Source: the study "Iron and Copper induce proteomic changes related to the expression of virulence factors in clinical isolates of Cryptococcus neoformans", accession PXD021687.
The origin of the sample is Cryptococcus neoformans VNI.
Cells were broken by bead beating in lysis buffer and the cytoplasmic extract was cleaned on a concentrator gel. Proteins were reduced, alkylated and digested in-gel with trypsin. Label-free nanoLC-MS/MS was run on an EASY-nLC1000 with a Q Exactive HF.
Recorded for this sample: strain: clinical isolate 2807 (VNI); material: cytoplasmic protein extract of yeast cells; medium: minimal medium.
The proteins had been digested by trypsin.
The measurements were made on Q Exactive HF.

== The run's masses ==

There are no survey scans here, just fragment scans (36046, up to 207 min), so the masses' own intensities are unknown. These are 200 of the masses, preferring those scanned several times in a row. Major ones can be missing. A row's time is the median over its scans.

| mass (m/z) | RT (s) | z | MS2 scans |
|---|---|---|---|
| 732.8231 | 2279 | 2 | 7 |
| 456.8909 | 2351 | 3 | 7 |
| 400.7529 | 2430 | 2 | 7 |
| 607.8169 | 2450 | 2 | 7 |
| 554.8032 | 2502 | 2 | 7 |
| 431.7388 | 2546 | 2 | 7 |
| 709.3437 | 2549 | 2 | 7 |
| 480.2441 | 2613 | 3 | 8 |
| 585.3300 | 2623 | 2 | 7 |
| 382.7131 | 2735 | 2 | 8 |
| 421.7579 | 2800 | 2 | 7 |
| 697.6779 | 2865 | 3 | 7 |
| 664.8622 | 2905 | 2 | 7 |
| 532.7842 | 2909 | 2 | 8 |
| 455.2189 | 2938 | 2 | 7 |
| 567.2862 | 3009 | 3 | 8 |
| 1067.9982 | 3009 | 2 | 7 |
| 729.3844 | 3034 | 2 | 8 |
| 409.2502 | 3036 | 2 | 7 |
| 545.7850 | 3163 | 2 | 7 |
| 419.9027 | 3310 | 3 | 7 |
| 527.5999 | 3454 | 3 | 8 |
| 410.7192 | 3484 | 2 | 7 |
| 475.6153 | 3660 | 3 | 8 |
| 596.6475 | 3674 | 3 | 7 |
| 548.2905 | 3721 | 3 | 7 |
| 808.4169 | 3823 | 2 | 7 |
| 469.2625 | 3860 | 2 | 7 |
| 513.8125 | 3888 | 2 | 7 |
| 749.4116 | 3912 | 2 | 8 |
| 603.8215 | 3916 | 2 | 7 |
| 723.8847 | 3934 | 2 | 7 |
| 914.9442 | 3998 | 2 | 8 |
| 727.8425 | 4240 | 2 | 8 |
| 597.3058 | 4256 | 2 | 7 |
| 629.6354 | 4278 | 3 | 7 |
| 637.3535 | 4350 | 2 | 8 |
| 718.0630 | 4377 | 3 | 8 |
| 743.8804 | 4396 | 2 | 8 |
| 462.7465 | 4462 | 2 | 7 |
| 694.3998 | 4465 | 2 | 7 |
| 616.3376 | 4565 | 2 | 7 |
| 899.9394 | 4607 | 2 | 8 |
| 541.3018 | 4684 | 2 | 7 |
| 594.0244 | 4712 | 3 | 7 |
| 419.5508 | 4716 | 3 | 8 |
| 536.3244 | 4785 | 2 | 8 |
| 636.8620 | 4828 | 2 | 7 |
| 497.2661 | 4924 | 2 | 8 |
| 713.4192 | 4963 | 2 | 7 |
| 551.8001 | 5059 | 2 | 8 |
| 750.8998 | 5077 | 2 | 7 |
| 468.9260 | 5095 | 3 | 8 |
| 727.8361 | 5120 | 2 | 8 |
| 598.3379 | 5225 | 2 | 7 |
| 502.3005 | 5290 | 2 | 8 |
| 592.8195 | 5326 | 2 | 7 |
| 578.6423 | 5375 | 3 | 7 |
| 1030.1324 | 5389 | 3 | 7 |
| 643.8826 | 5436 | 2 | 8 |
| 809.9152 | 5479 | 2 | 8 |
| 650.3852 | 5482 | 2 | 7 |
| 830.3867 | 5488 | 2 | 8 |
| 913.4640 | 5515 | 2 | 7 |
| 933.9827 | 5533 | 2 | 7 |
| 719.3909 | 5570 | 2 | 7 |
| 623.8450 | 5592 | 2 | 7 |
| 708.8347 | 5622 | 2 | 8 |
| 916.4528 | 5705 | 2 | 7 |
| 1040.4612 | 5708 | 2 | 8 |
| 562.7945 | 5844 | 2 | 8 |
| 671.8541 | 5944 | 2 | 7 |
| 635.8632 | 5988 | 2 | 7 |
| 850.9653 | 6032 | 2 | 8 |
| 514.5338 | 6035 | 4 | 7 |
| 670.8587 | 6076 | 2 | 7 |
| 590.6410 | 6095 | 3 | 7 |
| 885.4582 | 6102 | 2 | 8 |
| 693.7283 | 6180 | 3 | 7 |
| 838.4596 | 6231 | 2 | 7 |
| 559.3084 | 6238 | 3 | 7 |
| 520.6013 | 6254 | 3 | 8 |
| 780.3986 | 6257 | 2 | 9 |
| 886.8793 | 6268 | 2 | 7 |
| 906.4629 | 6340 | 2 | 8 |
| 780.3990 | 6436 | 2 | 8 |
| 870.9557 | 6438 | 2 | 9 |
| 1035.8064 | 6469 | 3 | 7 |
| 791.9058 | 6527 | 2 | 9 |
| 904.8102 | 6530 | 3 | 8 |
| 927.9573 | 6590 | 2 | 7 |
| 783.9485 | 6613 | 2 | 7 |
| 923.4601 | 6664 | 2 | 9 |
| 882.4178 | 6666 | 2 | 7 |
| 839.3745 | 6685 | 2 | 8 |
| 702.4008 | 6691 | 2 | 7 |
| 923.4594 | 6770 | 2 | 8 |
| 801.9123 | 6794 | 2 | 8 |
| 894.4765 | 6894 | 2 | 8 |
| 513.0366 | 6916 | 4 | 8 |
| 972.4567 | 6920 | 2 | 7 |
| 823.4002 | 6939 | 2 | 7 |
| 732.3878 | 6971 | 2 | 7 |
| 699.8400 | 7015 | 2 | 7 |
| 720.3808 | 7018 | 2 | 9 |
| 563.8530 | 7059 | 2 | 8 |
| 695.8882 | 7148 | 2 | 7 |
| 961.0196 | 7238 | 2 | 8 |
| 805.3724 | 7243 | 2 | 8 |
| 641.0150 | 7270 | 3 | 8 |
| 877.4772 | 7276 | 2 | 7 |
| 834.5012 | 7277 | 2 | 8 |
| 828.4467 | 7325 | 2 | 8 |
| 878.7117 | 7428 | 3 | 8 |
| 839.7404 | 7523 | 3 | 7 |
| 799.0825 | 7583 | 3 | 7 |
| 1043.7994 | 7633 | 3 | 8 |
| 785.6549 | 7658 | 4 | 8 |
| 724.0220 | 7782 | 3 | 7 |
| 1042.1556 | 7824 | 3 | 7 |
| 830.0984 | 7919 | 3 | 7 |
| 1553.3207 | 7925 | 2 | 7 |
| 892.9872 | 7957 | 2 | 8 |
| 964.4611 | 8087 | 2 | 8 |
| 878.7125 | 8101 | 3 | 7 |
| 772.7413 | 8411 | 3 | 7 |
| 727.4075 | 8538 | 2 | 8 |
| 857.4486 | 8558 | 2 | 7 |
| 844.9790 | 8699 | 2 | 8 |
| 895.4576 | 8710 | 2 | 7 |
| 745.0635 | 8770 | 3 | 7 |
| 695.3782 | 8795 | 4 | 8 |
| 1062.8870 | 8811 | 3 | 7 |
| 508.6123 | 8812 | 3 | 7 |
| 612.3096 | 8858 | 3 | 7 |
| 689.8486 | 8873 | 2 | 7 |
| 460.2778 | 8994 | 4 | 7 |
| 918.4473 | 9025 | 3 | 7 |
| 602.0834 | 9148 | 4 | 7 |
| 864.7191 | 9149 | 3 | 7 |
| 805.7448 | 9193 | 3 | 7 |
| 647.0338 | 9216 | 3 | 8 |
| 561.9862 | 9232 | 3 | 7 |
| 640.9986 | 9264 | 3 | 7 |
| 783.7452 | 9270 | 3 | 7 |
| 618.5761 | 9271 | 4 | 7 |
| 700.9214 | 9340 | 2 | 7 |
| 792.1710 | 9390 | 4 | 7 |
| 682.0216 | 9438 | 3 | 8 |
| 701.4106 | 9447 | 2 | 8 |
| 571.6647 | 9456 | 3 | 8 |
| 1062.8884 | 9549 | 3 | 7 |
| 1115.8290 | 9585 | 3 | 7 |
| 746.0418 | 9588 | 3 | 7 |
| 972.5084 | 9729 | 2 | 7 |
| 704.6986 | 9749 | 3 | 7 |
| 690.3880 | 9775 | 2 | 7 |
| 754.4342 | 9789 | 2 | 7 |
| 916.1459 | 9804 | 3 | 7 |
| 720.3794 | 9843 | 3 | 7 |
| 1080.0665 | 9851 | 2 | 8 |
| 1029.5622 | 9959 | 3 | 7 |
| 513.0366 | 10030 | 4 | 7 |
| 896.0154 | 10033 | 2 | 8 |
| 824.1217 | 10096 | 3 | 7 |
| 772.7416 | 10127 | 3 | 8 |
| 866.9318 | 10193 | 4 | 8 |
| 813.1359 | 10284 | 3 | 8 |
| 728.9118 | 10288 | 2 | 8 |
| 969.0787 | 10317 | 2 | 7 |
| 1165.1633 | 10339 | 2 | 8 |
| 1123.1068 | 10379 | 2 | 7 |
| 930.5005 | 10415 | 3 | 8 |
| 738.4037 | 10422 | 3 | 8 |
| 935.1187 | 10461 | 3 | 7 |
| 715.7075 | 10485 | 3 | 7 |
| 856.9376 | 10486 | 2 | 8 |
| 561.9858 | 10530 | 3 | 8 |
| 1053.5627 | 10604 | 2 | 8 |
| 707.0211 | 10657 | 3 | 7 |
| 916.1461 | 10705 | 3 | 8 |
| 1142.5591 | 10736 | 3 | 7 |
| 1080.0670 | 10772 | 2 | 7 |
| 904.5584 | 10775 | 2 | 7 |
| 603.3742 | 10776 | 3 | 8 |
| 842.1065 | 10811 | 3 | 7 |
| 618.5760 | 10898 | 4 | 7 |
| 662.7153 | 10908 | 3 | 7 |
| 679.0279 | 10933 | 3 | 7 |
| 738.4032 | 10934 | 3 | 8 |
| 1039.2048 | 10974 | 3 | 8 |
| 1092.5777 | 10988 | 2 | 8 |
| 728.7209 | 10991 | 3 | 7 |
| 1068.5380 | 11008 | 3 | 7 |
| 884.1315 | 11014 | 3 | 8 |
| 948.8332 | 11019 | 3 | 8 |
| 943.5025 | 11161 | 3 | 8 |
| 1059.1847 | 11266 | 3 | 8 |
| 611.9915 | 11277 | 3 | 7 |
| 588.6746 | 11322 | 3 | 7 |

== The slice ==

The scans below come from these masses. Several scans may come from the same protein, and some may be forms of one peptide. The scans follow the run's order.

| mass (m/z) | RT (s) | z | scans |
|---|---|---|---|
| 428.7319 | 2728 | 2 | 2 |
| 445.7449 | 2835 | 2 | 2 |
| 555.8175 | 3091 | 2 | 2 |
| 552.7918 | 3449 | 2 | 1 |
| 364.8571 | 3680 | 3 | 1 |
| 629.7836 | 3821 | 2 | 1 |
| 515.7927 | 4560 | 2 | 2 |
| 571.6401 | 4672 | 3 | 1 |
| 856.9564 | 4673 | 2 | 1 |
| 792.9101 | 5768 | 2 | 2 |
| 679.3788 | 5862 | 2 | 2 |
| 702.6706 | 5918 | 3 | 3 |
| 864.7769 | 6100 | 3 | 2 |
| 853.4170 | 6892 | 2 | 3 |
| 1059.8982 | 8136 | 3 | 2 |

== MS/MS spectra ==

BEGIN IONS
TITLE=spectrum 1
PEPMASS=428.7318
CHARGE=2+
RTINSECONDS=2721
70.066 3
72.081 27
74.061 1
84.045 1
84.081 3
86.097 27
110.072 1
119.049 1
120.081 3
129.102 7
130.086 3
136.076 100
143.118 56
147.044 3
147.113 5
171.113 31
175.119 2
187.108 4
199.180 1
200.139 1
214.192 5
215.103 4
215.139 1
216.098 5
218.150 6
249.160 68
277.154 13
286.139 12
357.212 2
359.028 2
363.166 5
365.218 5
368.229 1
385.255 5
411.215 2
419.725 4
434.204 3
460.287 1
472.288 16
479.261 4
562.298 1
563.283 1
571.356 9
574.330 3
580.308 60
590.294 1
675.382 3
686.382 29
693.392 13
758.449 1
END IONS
Marked peaks:
y1 +K 147.113
y2 +A 218.150
y3 +F 365.218
y4 +N 479.261
y5 +T 580.308
y6 +L 693.392
b2 +YL 277.154
y1-H2O 129.102
y1-NH3 130.086
y2-H2O 200.139
y5-H2O 562.298
y5-NH3 563.283
y6-H2O 675.382
a2 249.160
precursor-H2O++ 419.725
LT internal 215.139
TN internal 216.098
TNF internal 363.166
TNFA internal 434.204
immonium T 74.061
immonium K-NH3 84.081
immonium L/I 86.097
immonium F 120.081
immonium Y 136.076
Matches:
1) YLTNFAK	0.99

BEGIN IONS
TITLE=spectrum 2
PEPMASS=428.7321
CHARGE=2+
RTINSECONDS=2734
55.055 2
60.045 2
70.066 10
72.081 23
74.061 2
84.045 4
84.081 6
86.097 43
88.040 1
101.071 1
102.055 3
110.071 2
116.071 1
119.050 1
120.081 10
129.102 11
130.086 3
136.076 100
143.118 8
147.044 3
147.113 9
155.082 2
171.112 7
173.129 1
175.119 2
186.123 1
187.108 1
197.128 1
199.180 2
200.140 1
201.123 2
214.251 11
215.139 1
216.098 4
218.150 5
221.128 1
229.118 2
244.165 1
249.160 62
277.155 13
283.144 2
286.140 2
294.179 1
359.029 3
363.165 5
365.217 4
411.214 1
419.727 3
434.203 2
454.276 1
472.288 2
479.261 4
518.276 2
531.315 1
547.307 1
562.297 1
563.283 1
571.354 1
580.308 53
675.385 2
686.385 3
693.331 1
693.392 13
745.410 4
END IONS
Same precursor as scan 1 and at about the same time. The peaks in common include that scan's b2, y1, y2, y3, y4, y5 and y6.
Marked peaks:
y1 +K 147.113
y2 +A 218.150
y3 +F 365.217
y4 +N 479.261
y5 +T 580.308
y6 +L 693.392
b2 +YL 277.155
y1-H2O 129.102
y1-NH3 130.086
y2-H2O 200.140
y2-NH3 201.123
y5-H2O 562.297
y5-NH3 563.283
y6-H2O 675.385
a2 249.160
precursor-H2O++ 419.727
LT-H2O internal 197.128
LT internal 215.139
TN internal 216.098
TNF internal 363.165
TNFA internal 434.203
immonium T 74.061
immonium K-NH3 84.081
immonium L/I 86.097
immonium F 120.081
immonium Y 136.076
Matches:
1) YLTNFAK	0.99

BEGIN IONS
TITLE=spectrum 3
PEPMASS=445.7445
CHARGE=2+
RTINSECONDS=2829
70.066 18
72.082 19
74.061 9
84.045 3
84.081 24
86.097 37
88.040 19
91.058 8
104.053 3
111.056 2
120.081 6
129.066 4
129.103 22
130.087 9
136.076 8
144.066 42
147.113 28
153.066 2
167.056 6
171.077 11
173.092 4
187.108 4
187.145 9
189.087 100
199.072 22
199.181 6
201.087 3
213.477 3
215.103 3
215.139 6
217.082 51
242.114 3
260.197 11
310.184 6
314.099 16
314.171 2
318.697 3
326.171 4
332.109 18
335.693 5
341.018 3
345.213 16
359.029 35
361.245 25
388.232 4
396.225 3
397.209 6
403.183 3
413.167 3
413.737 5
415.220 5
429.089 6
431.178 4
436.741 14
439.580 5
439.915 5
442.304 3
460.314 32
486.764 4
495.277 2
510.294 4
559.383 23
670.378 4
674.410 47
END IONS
Marked peaks:
y1 +K 147.113
y2 +L 260.197
y3 +T 361.245
y4 +V 460.314
y5 +V 559.383
y6 +D 674.410
y7++ +T 388.232
b2 +DT 217.082
b3 +D 332.109
b4 +V 431.178
y1-H2O 129.103
y1-NH3 130.087
y4-H2O 442.304
b2-H2O 199.072
b3-H2O 314.099
b4-H2O 413.167
a1 88.040
a2 189.087
a4 403.183
precursor-H2O++ 436.741
DV-CO internal 187.108
TL-CO internal 187.145
DV internal 215.103
TL internal 215.139
DVV internal 314.171
TDVV internal 415.220
immonium V 72.082
immonium T 74.061
immonium K-NH3 84.081
immonium L/I 86.097
Matches:
1) DTDVVTLK	0.99

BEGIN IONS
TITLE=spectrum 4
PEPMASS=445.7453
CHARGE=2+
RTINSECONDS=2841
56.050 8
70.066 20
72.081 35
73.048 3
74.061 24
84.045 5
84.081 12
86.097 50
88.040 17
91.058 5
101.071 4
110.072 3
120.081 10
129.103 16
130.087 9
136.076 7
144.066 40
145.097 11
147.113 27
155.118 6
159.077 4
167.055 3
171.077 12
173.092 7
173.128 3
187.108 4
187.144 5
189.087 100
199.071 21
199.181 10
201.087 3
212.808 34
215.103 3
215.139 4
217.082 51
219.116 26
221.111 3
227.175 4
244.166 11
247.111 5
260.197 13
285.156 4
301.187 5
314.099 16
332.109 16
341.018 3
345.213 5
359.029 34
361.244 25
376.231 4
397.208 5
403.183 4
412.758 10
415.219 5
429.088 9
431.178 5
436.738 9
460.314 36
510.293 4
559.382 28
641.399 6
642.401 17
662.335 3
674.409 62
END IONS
Same precursor as scan 3 and at about the same time. Shared peaks include that scan's b3, b4, y1, y2, y3, y4, y5 and y6.
Marked peaks:
y1 +K 147.113
y2 +L 260.197
y3 +T 361.244
y4 +V 460.314
y5 +V 559.382
y6 +D 674.409
b2 +DT 217.082
b3 +D 332.109
b4 +V 431.178
y1-H2O 129.103
y1-NH3 130.087
b2-H2O 199.071
b3-H2O 314.099
a1 88.040
a2 189.087
a4 403.183
precursor-H2O++ 436.738
DV-CO internal 187.108
TL-CO internal 187.144
DV internal 215.103
TL internal 215.139
TDVV internal 415.219
immonium V 72.081
immonium T 74.061
immonium K-NH3 84.081
immonium L/I 86.097
Matches:
1) DTDVVTLK	0.99

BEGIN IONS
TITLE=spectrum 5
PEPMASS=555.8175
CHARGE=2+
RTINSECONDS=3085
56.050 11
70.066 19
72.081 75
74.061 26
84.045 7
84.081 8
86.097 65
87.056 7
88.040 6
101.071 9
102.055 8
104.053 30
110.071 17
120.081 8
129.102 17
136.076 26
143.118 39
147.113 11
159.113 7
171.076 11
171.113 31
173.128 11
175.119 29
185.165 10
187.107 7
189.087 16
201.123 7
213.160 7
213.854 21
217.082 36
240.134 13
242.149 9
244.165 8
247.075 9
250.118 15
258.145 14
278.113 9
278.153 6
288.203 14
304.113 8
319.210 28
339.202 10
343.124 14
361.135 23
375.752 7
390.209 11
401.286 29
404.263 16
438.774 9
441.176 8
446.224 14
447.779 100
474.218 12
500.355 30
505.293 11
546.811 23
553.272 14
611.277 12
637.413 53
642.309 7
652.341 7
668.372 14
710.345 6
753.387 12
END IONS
Marked peaks:
y1 +R 175.119
y2 +L 288.203
y3 +I 401.286
y4 +V 500.355
y5 +H 637.413
y5++ 319.210
y6++ +I 375.752
y7++ +G 404.263
y8++ +S 447.779
y9++ +D 505.293
b2 +TD 217.082
b3 +S 304.113
b4 +G 361.135
b5 +I 474.218
b6 +H 611.277
b7 +V 710.345
y8-H2O++ 438.774
b4-H2O 343.124
a1 74.061
a2 189.087
a5 446.224
precursor-H2O++ 546.811
GI-CO internal 143.118
GI internal 171.113
VI-CO internal 185.165
VI internal 213.160
SGI-H2O internal 240.134
SGI internal 258.145
immonium V 72.081
immonium L/I 86.097
immonium D 88.040
immonium H 110.071
Matches:
1) TDSGIHVILR	0.99

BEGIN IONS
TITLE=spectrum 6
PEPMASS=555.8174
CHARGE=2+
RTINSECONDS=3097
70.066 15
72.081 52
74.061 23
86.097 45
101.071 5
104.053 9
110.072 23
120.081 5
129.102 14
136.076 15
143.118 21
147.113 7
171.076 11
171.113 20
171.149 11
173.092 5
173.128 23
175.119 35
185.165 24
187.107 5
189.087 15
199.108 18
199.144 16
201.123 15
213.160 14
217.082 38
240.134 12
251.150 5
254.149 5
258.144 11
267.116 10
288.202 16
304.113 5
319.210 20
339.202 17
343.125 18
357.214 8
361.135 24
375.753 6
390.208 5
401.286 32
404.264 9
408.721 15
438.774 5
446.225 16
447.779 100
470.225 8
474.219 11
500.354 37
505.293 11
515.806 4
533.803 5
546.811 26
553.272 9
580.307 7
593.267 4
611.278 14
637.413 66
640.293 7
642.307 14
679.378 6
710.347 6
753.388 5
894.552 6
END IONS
Same precursor as scan 5 and at about the same time. Shared peaks include that scan's y3, y4, y5, y5++, y6++, y7++, y8++ and y9++.
Marked peaks:
y1 +R 175.119
y2 +L 288.202
y3 +I 401.286
y4 +V 500.354
y5 +H 637.413
y5++ 319.210
y6++ +I 375.753
y7++ +G 404.264
y8 +S 894.552
y8++ 447.779
y9++ +D 505.293
b2 +TD 217.082
b3 +S 304.113
b4 +G 361.135
b5 +I 474.219
b6 +H 611.278
b7 +V 710.347
y8-H2O++ 438.774
b4-H2O 343.125
b6-H2O 593.267
a1 74.061
a2 189.087
a5 446.225
precursor-H2O++ 546.811
GI-CO internal 143.118
GI internal 171.113
VI-CO internal 185.165
VI internal 213.160
SGI-H2O internal 240.134
IH internal 251.150
SGI internal 258.144
immonium V 72.081
immonium L/I 86.097
immonium H 110.072
Matches:
1) TDSGIHVILR	0.99

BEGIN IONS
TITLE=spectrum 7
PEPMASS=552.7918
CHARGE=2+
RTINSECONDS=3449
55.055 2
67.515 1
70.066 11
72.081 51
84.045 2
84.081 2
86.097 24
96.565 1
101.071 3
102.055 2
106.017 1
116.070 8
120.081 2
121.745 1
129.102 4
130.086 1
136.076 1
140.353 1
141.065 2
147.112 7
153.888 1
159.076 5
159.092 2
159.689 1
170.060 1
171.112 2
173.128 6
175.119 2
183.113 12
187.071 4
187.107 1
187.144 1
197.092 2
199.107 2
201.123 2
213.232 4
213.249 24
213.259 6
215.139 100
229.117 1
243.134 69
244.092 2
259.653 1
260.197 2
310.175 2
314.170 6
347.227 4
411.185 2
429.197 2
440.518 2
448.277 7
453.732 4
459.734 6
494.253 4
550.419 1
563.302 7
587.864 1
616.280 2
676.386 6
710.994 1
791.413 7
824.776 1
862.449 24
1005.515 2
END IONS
Marked peaks: no ion series assigned
Matches: no reliable match

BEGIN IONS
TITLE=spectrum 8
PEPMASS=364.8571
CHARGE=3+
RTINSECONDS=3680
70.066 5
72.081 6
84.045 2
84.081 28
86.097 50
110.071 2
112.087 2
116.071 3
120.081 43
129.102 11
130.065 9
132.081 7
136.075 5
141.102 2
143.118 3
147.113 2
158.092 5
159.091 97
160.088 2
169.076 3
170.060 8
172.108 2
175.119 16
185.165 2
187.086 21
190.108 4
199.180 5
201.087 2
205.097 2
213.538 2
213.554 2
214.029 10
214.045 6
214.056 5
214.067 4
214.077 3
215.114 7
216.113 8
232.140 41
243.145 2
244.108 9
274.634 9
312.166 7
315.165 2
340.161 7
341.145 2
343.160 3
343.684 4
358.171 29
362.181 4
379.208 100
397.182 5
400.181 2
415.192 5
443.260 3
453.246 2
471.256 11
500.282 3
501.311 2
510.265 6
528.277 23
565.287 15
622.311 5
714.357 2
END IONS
Marked peaks:
y1 +R 175.119
y2 +G 232.140
y3 +F 379.208
y3++ 190.108
y4 +W 565.287
y5 +G 622.311
b3 +KGG 243.145
b4 +D 358.171
b5 +L 471.256
b6 +G 528.277
b7 +W 714.357
y1-NH3 158.092
y2-NH3 215.114
y3-NH3 362.181
y4-NH3++ 274.634
b4-H2O 340.161
b4-NH3 341.145
b5-H2O 453.246
b6-H2O 510.265
a5 443.260
a6 500.282
FG internal 205.097
GW-CO internal 216.113
GW internal 244.108
GGDL internal 343.160
immonium K-NH3 84.081
immonium L/I 86.097
immonium R-NH3 112.087
immonium F 120.081
immonium W 159.091
Matches:
1) KGGDLGWFGR	0.99

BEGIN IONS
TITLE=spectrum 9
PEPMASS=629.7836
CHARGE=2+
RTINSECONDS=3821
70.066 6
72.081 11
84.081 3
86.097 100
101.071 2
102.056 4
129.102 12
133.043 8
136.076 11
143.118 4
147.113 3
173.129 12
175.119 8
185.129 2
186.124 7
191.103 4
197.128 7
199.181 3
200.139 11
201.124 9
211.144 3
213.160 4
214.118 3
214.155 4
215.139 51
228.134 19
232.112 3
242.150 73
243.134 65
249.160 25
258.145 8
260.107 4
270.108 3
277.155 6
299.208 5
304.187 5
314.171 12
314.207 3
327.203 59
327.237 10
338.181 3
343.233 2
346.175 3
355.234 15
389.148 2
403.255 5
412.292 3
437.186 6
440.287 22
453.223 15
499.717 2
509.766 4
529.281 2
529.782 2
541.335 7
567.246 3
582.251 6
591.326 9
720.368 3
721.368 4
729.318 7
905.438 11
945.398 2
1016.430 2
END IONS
Marked peaks:
y1 +R 175.119
y2 +Y 338.181
y4 +DE 582.251
y5 +F 729.318
y7 +SE 945.398
y8 +A 1016.430
b2 +LE 243.134
b3 +A 314.171
y8-H2O++ 499.717
a2 215.139
immonium L/I 86.097
immonium E 102.056
immonium Y 136.076
Matches:
1) LEASEFDEYR	0.99

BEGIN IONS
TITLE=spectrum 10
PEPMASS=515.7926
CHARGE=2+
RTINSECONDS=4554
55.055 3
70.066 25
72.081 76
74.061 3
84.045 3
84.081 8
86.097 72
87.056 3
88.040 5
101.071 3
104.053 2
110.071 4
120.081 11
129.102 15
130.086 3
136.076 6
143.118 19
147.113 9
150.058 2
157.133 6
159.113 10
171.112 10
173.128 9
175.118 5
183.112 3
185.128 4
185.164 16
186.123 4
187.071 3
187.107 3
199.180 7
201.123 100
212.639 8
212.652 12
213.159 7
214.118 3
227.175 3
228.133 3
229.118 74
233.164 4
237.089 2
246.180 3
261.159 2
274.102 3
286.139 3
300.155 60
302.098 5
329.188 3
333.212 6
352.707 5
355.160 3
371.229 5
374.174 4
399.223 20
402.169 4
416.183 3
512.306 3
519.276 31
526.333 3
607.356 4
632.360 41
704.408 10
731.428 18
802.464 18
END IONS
Marked peaks:
y1 +K 147.113
y2 +V 246.180
y3 +S 333.212
y5 +GE 519.276
y6 +L 632.360
y7 +V 731.428
y8 +A 802.464
b2 +DL 229.118
b3 +A 300.155
b4 +V 399.223
b5 +L 512.306
y1-H2O 129.102
y1-NH3 130.086
a1 88.040
a2 201.123
a4 371.229
AV-CO internal 143.118
LA-CO internal 157.133
SV-CO internal 159.113
AV internal 171.112
LA internal 185.128
VL-CO internal 185.164
GE internal 187.071
SV internal 187.107
VL internal 213.159
GES internal 274.102
immonium V 72.081
immonium E-H2O 84.045
immonium K-NH3 84.081
immonium L/I 86.097
Matches:
1) DLAVLGESVK	0.99

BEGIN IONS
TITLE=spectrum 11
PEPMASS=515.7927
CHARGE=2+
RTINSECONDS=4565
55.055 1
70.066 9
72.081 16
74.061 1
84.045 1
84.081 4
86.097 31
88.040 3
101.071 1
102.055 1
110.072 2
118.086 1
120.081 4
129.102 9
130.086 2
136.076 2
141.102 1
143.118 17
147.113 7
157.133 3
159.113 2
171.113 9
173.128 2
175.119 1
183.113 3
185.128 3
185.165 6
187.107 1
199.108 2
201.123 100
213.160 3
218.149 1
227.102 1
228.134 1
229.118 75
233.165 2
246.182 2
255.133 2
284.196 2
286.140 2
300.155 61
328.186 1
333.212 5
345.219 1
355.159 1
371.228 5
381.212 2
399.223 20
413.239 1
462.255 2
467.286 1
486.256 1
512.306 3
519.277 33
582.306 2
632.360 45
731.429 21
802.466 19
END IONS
The same precursor as scan 10 and at about the same time. Recurring here: scan 10's b5, y1, y2, y3, y5, y6, y7 and y8.
Marked peaks:
y1 +K 147.113
y2 +V 246.182
y3 +S 333.212
y4 +E 462.255
y5 +G 519.277
y6 +L 632.360
y7 +V 731.429
y8 +A 802.466
b2 +DL 229.118
b3 +A 300.155
b4 +V 399.223
b5 +L 512.306
y1-H2O 129.102
y1-NH3 130.086
b4-H2O 381.212
a1 88.040
a2 201.123
a4 371.228
AV-CO internal 143.118
LA-CO internal 157.133
SV-CO internal 159.113
AV internal 171.113
LA internal 185.128
VL-CO internal 185.165
SV internal 187.107
VL internal 213.160
LAV internal 284.196
immonium V 72.081
immonium E-H2O 84.045
immonium K-NH3 84.081
immonium L/I 86.097
immonium E 102.055
Matches:
1) DLAVLGESVK	0.99

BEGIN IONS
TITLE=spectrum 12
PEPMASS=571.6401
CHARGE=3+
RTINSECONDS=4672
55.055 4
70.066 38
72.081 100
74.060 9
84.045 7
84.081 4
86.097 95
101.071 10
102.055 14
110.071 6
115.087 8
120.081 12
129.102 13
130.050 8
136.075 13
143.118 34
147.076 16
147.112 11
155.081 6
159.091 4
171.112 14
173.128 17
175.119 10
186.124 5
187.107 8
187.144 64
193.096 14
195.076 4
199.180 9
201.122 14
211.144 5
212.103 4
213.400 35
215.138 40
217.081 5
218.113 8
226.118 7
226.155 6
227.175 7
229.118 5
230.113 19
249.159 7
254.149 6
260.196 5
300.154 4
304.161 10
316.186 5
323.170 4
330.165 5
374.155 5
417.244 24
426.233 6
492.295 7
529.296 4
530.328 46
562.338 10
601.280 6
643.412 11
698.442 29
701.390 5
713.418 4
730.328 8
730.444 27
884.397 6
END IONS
Marked peaks:
y1 +R 175.119
y2 +E 304.161
y3 +L 417.244
y4 +I 530.328
y5 +I 643.412
y6 +S 730.444
y9++ +PGV 492.295
b5 601.280
b6 +E 730.328
b8 +PG 884.397
y6-NH3 713.418
PG internal 155.081
SI-CO internal 173.128
VS internal 187.107
II-CO internal 199.180
SI internal 201.122
II internal 227.175
VE internal 229.118
PGV internal 254.149
immonium P 70.066
immonium V 72.081
immonium E-H2O 84.045
immonium K-NH3 84.081
immonium L/I 86.097
immonium E 102.055
Matches:
1) KEDVEEPGVSIILER	0.99

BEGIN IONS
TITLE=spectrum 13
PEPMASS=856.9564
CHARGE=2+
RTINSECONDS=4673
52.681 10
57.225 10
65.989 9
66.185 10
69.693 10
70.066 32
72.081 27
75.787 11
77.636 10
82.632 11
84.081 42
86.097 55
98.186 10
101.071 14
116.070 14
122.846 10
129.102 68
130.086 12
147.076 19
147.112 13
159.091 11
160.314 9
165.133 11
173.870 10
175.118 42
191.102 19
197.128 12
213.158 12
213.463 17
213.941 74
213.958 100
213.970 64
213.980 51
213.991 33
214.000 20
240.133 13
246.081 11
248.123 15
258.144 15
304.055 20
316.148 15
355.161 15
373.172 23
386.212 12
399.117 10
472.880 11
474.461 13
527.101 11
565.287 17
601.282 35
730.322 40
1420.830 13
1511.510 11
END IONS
Same neutral mass as scan 12, at another charge and at about the same time. Recurring here: that scan's b5, b6 and y1.
Marked peaks:
y1 +R 175.118
b2 +KE 258.144
b3 +D 373.172
b5 +VE 601.282
b6 +E 730.322
b2-H2O 240.133
b3-H2O 355.161
immonium P 70.066
immonium V 72.081
immonium K-NH3 84.081
immonium L/I 86.097
Matches:
1) KEDVEEPGVSIILER	0.90

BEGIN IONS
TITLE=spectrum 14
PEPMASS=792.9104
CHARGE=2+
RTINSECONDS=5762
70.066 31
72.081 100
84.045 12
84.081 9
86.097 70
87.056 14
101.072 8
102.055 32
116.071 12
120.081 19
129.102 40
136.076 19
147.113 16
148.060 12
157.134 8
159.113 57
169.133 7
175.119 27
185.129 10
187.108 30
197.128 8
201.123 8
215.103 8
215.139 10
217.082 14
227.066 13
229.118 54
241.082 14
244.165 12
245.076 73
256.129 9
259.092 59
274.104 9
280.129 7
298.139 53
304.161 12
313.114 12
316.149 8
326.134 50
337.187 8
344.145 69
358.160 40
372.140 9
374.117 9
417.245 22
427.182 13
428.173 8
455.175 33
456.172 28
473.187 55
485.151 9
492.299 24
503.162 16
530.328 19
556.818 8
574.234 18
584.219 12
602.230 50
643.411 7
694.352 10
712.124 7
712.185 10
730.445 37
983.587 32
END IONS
Compared with scan 13, the neutral mass is about 128.09 Da lighter. Recurring here: scan 13's y1. Moved by the same mass: that scan's b3 to 245.076 (b2 here), b5 to 473.187 (b4 here), b6 to 602.230 (b5 here).
Marked peaks:
y1 +R 175.119
y2 +E 304.161
y3 +L 417.245
y4 +I 530.328
y5 +I 643.411
y6 +S 730.445
y9 +PGV 983.587
y9++ 492.299
y10++ +E 556.818
b2 +ED 245.076
b3 +V 344.145
b4 +E 473.187
b5 +E 602.230
b2-H2O 227.066
b3-H2O 326.134
b4-H2O 455.175
b5-H2O 584.219
a1 102.055
a2 217.082
a3 316.149
a5 574.234
VS-CO internal 159.113
VS internal 187.108
SI internal 201.123
DV internal 215.103
VE internal 229.118
EE-H2O internal 241.082
EE internal 259.092
VEE internal 358.160
immonium P 70.066
immonium V 72.081
immonium E-H2O 84.045
immonium L/I 86.097
Matches:
1) EDVEEPGVSIILER	0.99

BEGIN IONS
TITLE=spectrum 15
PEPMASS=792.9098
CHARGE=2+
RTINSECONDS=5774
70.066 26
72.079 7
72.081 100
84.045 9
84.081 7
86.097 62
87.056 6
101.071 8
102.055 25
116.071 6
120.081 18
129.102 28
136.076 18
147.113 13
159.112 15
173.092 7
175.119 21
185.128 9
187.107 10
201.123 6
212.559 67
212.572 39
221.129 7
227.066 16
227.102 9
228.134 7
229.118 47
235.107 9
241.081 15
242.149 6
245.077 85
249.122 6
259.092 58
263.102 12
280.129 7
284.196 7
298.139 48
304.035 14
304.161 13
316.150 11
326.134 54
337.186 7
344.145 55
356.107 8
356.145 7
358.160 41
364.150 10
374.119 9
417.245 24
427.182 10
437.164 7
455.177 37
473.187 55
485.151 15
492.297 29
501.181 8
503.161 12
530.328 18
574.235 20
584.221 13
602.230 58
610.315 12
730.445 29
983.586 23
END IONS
The same precursor as scan 14 and at about the same time. The peaks in common include scan 14's b5, y1, y2, y3, y4, y6, y9 and y9++.
Marked peaks:
y1 +R 175.119
y2 +E 304.161
y3 +L 417.245
y4 +I 530.328
y6 +SI 730.445
y9 +PGV 983.586
y9++ 492.297
b2 +ED 245.077
b3 +V 344.145
b4 +E 473.187
b5 +E 602.230
b2-H2O 227.066
b3-H2O 326.134
b4-H2O 455.177
b5-H2O 584.221
a1 102.055
a3 316.150
a5 574.235
VS-CO internal 159.112
VS internal 187.107
SI internal 201.123
EP internal 227.102
VE internal 229.118
EE-H2O internal 241.081
EE internal 259.092
EEP internal 356.145
VEE internal 358.160
immonium P 70.066
immonium V 72.081
immonium E-H2O 84.045
immonium L/I 86.097
Matches:
1) EDVEEPGVSIILER	0.99

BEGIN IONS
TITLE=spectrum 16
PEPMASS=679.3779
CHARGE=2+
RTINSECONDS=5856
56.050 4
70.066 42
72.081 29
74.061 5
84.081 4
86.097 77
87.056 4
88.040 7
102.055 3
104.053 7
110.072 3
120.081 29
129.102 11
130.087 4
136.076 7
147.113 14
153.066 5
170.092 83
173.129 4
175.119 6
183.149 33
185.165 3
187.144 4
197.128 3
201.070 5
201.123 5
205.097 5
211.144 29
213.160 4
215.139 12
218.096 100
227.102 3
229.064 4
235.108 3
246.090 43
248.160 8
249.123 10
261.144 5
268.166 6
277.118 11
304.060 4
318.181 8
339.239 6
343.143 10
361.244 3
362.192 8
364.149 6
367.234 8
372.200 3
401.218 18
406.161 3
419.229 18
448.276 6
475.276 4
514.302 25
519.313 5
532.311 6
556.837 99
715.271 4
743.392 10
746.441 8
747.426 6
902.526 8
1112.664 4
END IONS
Marked peaks:
y1 +K 147.113
y2 +T 248.160
y3 +L 361.244
y4 +S 448.276
y5 +A 519.313
y7 +NL 746.441
y9 +GV 902.526
y11 +PL 1112.664
y11++ 556.837
b2 +NM 246.090
b3 +P 343.143
y1-H2O 129.102
y1-NH3 130.087
b2-NH3 229.064
a1 87.056
a2 218.096
SL-CO internal 173.129
PL-CO internal 183.149
LT-CO internal 187.144
LT-H2O internal 197.128
SL internal 201.123
PL internal 211.144
LT internal 215.139
PLG internal 268.166
PLGV internal 367.234
immonium P 70.066
immonium V 72.081
immonium T 74.061
immonium K-NH3 84.081
immonium L/I 86.097
immonium M 104.053
Matches:
1) NMPLGVNLASLTK	0.99

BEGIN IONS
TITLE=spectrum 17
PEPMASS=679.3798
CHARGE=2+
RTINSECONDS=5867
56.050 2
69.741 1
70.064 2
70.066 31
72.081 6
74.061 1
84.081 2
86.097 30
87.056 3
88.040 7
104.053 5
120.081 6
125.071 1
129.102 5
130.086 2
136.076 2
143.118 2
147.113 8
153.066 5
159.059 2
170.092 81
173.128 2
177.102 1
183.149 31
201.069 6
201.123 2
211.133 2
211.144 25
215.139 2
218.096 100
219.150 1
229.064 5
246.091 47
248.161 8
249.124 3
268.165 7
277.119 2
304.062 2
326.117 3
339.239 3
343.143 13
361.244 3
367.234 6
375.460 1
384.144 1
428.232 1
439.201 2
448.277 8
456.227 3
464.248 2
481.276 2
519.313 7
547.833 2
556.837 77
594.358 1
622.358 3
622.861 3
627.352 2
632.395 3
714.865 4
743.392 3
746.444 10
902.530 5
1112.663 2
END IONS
The same precursor as scan 16 and at about the same time. The peaks in common include scan 16's y2, y3, y4, y5, y7, y9, y11 and y11++.
Marked peaks:
y1 +K 147.113
y2 +T 248.161
y3 +L 361.244
y4 +S 448.277
y5 +A 519.313
y6 +L 632.395
y7 +N 746.444
y9 +GV 902.530
y11 +PL 1112.663
y11++ 556.837
y12++ +M 622.358
b2 +NM 246.091
b3 +P 343.143
b4 +L 456.227
y1-H2O 129.102
y1-NH3 130.086
y11-H2O++ 547.833
b2-NH3 229.064
b3-NH3 326.117
b4-NH3 439.201
a1 87.056
a2 218.096
a4 428.232
SL-CO internal 173.128
PL-CO internal 183.149
SL internal 201.123
PL internal 211.144
LT internal 215.139
PLG internal 268.165
PLGV internal 367.234
PLGVN internal 481.276
PLGVNL internal 594.358
immonium P 70.066
immonium V 72.081
immonium T 74.061
immonium K-NH3 84.081
immonium L/I 86.097
immonium M 104.053
y12++ 13C 622.861
Matches:
1) NMPLGVNLASLTK	0.99

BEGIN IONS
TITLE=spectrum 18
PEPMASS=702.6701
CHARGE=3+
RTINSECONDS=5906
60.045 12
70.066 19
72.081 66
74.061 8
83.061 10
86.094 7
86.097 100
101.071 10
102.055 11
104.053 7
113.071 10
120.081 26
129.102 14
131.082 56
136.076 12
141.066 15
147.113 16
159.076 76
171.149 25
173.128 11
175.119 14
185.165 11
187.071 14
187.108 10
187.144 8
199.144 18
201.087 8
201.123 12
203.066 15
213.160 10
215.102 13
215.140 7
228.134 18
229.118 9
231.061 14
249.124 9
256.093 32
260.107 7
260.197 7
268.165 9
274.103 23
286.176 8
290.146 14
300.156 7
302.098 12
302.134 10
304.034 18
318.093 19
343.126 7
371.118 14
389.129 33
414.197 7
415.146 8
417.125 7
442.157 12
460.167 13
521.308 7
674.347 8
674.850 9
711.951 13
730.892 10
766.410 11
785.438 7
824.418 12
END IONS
Marked peaks:
y1 +R 175.119
y2 +D 290.146
y11++ 674.347
y12++ +L 730.892
y13++ +A 766.410
b2 +AS 159.076
b3 +D 274.103
b4 +D 389.129
b5 +A 460.167
b2-H2O 141.066
b3-H2O 256.093
b4-H2O 371.118
b5-H2O 442.157
a2 131.082
DA internal 187.071
SD internal 203.066
LN internal 228.134
DD internal 231.061
DAL internal 300.156
DDA internal 302.098
SDD internal 318.093
DALN internal 414.197
DDAD internal 417.125
immonium S 60.045
immonium P 70.066
immonium L/I 86.097
immonium E 102.055
immonium F 120.081
y11++ 13C 674.850
Matches:
1) ASDDADALNLIFESPKEDR	0.99

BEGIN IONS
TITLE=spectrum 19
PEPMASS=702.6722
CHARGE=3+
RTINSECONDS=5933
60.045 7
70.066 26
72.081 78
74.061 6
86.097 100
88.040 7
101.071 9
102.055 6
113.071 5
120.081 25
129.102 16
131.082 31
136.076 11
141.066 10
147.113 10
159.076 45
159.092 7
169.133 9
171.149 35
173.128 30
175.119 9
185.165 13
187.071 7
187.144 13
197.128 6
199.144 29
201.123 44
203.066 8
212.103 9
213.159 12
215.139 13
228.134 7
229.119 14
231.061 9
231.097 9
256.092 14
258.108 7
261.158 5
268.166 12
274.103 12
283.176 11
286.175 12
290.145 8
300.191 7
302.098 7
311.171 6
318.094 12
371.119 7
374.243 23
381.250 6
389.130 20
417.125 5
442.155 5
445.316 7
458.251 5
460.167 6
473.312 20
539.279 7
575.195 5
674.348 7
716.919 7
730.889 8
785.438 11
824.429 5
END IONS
The same precursor as scan 18 and at about the same time. Recurring here: scan 18's b2, b3, b4, b5, y1, y2, y11++ and y12++.
Marked peaks:
y1 +R 175.119
y2 +D 290.145
y11++ 674.348
y12++ +L 730.889
b2 +AS 159.076
b3 +D 274.103
b4 +D 389.130
b5 +A 460.167
b6 +D 575.195
b2-H2O 141.066
b3-H2O 256.092
b4-H2O 371.119
b5-H2O 442.155
a2 131.082
ADA internal 258.108
DDA internal 302.098
SDD internal 318.094
LIF internal 374.243
DDAD internal 417.125
immonium S 60.045
immonium P 70.066
immonium L/I 86.097
immonium D 88.040
immonium E 102.055
immonium F 120.081
Matches:
1) ASDDADALNLIFESPKEDR	0.99

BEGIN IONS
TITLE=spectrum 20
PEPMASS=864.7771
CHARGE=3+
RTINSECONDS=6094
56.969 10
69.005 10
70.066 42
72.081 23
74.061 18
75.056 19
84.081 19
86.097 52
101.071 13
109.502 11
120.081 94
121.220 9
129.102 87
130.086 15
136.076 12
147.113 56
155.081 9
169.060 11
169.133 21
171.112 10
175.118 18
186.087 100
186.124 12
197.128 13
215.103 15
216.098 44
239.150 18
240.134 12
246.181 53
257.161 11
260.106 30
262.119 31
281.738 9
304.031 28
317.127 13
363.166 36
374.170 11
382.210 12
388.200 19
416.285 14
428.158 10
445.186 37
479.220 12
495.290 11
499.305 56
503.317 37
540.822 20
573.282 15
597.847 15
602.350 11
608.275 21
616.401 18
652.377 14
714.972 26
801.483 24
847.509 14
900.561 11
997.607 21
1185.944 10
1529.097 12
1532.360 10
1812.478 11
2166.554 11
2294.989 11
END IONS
Marked peaks:
y1 +K 147.113
y1++ 74.061
y2 +V 246.181
y4 +GI 416.285
y5 +S 503.317
y6 +L 616.401
y8 +GQ 801.483
y9 +V 900.561
y10 +P 997.607
y10++ 499.305
b2 +GQ 186.087
b3 +M 317.127
b4 +Q 445.186
b5 +K 573.282
y1-H2O 129.102
y1-NH3 130.086
y11-H2O++ 540.822
y12-H2O++ 597.847
b2-NH3 169.060
b4-NH3 428.158
b11-H2O++ 608.275
PV-CO internal 169.133
GI internal 171.112
PV internal 197.128
NT internal 216.098
QK internal 257.161
QM internal 260.106
FN internal 262.119
TFN internal 363.166
PFE internal 374.170
PVGQ internal 382.210
MQK internal 388.200
PVGQL internal 495.290
immonium P 70.066
immonium V 72.081
immonium K-NH3 84.081
immonium L/I 86.097
immonium Q 101.071
immonium F 120.081
Matches:
1) GQMQKPFEDATFNTPVGQLSGIVK	0.99

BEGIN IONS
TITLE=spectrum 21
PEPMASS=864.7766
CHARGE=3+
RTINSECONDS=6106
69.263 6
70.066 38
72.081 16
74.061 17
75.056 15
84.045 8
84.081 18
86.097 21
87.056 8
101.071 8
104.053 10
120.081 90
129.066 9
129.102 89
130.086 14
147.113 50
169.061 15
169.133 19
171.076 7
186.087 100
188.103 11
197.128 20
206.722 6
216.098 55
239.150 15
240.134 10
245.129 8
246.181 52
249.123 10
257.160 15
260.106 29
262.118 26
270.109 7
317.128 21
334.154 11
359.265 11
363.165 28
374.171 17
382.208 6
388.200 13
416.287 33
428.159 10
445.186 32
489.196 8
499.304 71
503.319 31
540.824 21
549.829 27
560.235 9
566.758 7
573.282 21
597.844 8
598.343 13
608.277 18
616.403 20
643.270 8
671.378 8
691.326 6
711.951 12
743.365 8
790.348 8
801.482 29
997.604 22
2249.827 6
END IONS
The same precursor as scan 20 and at about the same time. Recurring here: that scan's y1++, y2, y4, y5, y6, y8, y10 and y10++.
Marked peaks:
y1 +K 147.113
y1++ 74.061
y2 +V 246.181
y3 +I 359.265
y4 +G 416.287
y5 +S 503.319
y6 +L 616.403
y8 +GQ 801.482
y10 +PV 997.604
y10++ 499.304
y11++ +T 549.829
b2 +GQ 186.087
b3 +M 317.128
b4 +Q 445.186
b5 +K 573.282
b10++ 566.758
y1-H2O 129.102
y1-NH3 130.086
y11-H2O++ 540.824
y12-H2O++ 597.844
y12-NH3++ 598.343
y13-H2O++ 671.378
b2-NH3 169.061
b4-NH3 428.159
b11-H2O++ 608.277
PV-CO internal 169.133
NT-CO internal 188.103
PV internal 197.128
NT internal 216.098
PF internal 245.129
TF internal 249.123
QK internal 257.160
QM internal 260.106
FN internal 262.118
TFN internal 363.165
PFE internal 374.171
PVGQ internal 382.208
MQK internal 388.200
PFED internal 489.196
PFEDA internal 560.235
immonium P 70.066
immonium V 72.081
immonium E-H2O 84.045
immonium K-NH3 84.081
immonium L/I 86.097
immonium N 87.056
immonium Q 101.071
immonium M 104.053
immonium F 120.081
Matches:
1) GQMQKPFEDATFNTPVGQLSGIVK	0.99

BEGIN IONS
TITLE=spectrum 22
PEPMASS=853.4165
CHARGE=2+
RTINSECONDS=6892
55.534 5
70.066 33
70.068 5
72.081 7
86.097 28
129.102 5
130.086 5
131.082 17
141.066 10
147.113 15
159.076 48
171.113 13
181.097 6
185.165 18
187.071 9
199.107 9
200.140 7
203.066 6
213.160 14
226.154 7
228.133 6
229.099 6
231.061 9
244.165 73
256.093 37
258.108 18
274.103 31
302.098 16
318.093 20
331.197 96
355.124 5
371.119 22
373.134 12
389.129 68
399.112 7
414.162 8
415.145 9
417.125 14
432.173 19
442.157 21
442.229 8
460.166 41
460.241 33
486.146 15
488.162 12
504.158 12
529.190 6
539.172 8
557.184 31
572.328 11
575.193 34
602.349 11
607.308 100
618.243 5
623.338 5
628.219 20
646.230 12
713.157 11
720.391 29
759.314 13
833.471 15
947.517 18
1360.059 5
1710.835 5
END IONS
Relative to scan 18, this peptide measures about 400.17 Da lighter. Shared peaks include scan 18's b2, b3, b4 and b5.
Marked peaks:
y1 +K 147.113
y2 +P 244.165
y3 +S 331.197
y4 +E 460.241
y5 +F 607.308
y6 +I 720.391
y7 +L 833.471
y8 +N 947.517
b2 +AS 159.076
b3 +D 274.103
b4 +D 389.129
b5 +A 460.166
b6 +D 575.193
b7 +A 646.230
b8 +L 759.314
y1-H2O 129.102
y1-NH3 130.086
y2-H2O 226.154
y4-H2O 442.229
b2-H2O 141.066
b3-H2O 256.093
b4-H2O 371.119
b5-H2O 442.157
b6-H2O 557.184
b7-H2O 628.219
a2 131.082
a5 432.173
DA internal 187.071
LN-CO internal 200.140
SD internal 203.066
LN internal 228.133
DD internal 231.061
ADA internal 258.108
DDA internal 302.098
SDD internal 318.093
DADA internal 373.134
DDAD internal 417.125
immonium P 70.066
immonium L/I 86.097
Matches:
1) ASDDADALNLIFESPK	0.99

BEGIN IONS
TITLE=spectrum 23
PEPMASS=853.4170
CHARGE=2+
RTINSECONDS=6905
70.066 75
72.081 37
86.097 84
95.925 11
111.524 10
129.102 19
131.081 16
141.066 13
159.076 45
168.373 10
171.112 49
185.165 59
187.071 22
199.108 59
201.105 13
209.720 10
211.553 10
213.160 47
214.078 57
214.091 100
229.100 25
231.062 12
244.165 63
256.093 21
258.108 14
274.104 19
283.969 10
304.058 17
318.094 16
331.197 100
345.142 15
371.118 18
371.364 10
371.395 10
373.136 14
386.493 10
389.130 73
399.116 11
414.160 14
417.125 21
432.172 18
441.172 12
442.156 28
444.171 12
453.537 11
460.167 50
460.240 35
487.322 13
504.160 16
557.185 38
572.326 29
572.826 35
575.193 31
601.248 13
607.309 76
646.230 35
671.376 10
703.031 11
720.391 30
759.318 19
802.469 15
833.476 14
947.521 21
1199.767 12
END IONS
Same precursor as scan 22 and at about the same time. Recurring here: that scan's b8, y2, y3, y4, y5, y6, y7 and y8.
Marked peaks:
y2 +PK 244.165
y3 +S 331.197
y4 +E 460.240
y5 +F 607.309
y6 +I 720.391
y7 +L 833.476
y8 +N 947.521
b2 +AS 159.076
b3 +D 274.104
b4 +D 389.130
b5 +A 460.167
b6 +D 575.193
b7 +A 646.230
b8 +L 759.318
y1-H2O 129.102
b2-H2O 141.066
b3-H2O 256.093
b4-H2O 371.118
b5-H2O 442.156
b6-H2O 557.185
a2 131.081
a5 432.172
DA internal 187.071
DD internal 231.062
ADA internal 258.108
SDD internal 318.094
DADA internal 373.136
DDAD internal 417.125
immonium P 70.066
immonium L/I 86.097
Matches:
1) ASDDADALNLIFESPK	0.99

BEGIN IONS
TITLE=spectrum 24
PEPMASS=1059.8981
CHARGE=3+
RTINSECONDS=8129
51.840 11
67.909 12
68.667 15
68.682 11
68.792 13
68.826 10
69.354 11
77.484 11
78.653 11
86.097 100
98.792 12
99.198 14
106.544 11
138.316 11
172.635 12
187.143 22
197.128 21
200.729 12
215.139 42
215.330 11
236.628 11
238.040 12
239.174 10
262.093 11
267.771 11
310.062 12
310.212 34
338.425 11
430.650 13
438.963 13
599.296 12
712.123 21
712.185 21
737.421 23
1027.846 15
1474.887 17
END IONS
Marked peaks:
y7 737.421
b2 +IT 215.139
b2-H2O 197.128
b3-H2O 310.212
b6-H2O 599.296
a2 187.143
immonium L/I 86.097
Matches:
1) ITISSDEAQSIIEQHIAYLQSLPPADLPK	0.60
2) none of these	0.40

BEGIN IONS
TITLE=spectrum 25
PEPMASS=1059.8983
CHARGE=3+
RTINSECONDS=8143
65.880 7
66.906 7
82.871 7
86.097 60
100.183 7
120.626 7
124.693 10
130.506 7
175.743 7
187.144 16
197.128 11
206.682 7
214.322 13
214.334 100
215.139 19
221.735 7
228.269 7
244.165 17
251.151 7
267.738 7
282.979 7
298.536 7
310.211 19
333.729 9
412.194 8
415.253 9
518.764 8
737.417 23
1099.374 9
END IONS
Marked peaks:
y2 +PK 244.165
y7 737.417
b2 +IT 215.139
b4 +IS 415.253
b2-H2O 197.128
b3-H2O 310.211
a2 187.144
HI internal 251.151
immonium L/I 86.097
Matches:
1) ITISSDEAQSIIEQHIAYLQSLPPADLPK	0.60
2) none of these	0.40

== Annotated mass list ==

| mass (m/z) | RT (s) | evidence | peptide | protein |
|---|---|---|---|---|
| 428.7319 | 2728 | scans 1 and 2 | YLTNFAK | DNA sliding clamp PCNA (J9VVL7) |
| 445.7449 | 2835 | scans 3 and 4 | DTDVVTLK | DNA sliding clamp PCNA (J9VVL7) |
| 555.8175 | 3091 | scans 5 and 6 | TDSGIHVILR | Peptidyl-prolyl cis-trans isomerase (J9VZF4) |
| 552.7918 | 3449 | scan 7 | no label | - |
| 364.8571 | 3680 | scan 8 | KGGDLGWFGR | Peptidyl-prolyl cis-trans isomerase (J9VZF4) |
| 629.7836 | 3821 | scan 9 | LEASEFDEYR | DNA sliding clamp PCNA (J9VVL7) |
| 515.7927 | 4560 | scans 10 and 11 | DLAVLGESVK | DNA sliding clamp PCNA (J9VVL7) |
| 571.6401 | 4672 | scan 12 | KEDVEEPGVSIILER | DNA sliding clamp PCNA (J9VVL7) |
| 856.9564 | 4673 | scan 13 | KEDVEEPGVSIILER | DNA sliding clamp PCNA (J9VVL7) |
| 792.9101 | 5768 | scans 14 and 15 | EDVEEPGVSIILER | DNA sliding clamp PCNA (J9VVL7) |
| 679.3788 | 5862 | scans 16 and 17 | NMPLGVNLASLTK | DNA sliding clamp PCNA (J9VVL7) |
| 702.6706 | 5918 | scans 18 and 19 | ASDDADALNLIFESPKEDR | DNA sliding clamp PCNA (J9VVL7) |
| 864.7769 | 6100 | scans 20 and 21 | GQMQKPFEDATFNTPVGQLSGIVK | Peptidyl-prolyl cis-trans isomerase (J9VZF4) |
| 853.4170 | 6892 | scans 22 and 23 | ASDDADALNLIFESPK | DNA sliding clamp PCNA (J9VVL7) |
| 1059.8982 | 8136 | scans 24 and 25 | ITISSDEAQSIIEQHIAYLQSLPPADLPK (uncertain) | Peptidyl-prolyl cis-trans isomerase (J9VZF4), if the peptide is right |

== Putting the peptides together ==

- Scans 1, 2, 3, 4, 9, 10, 11, 12, 13, 14, 15, 16, 17, 18, 19, 22 and 23: 9 peptides of DNA sliding clamp PCNA (CNAG_06079, J9VVL7). These scans cover residues 52-61, 65-77, 84-110, 150-159, 274-288 and 298-304 of its 344 residues.
- Scans 5, 6, 8, 20 and 21: 3 peptides of Peptidyl-prolyl cis-trans isomerase (CNAG_01839, J9VZF4). These scans cover residues 133-176 of its 178 residues. Scans 24 and 25 may belong here too.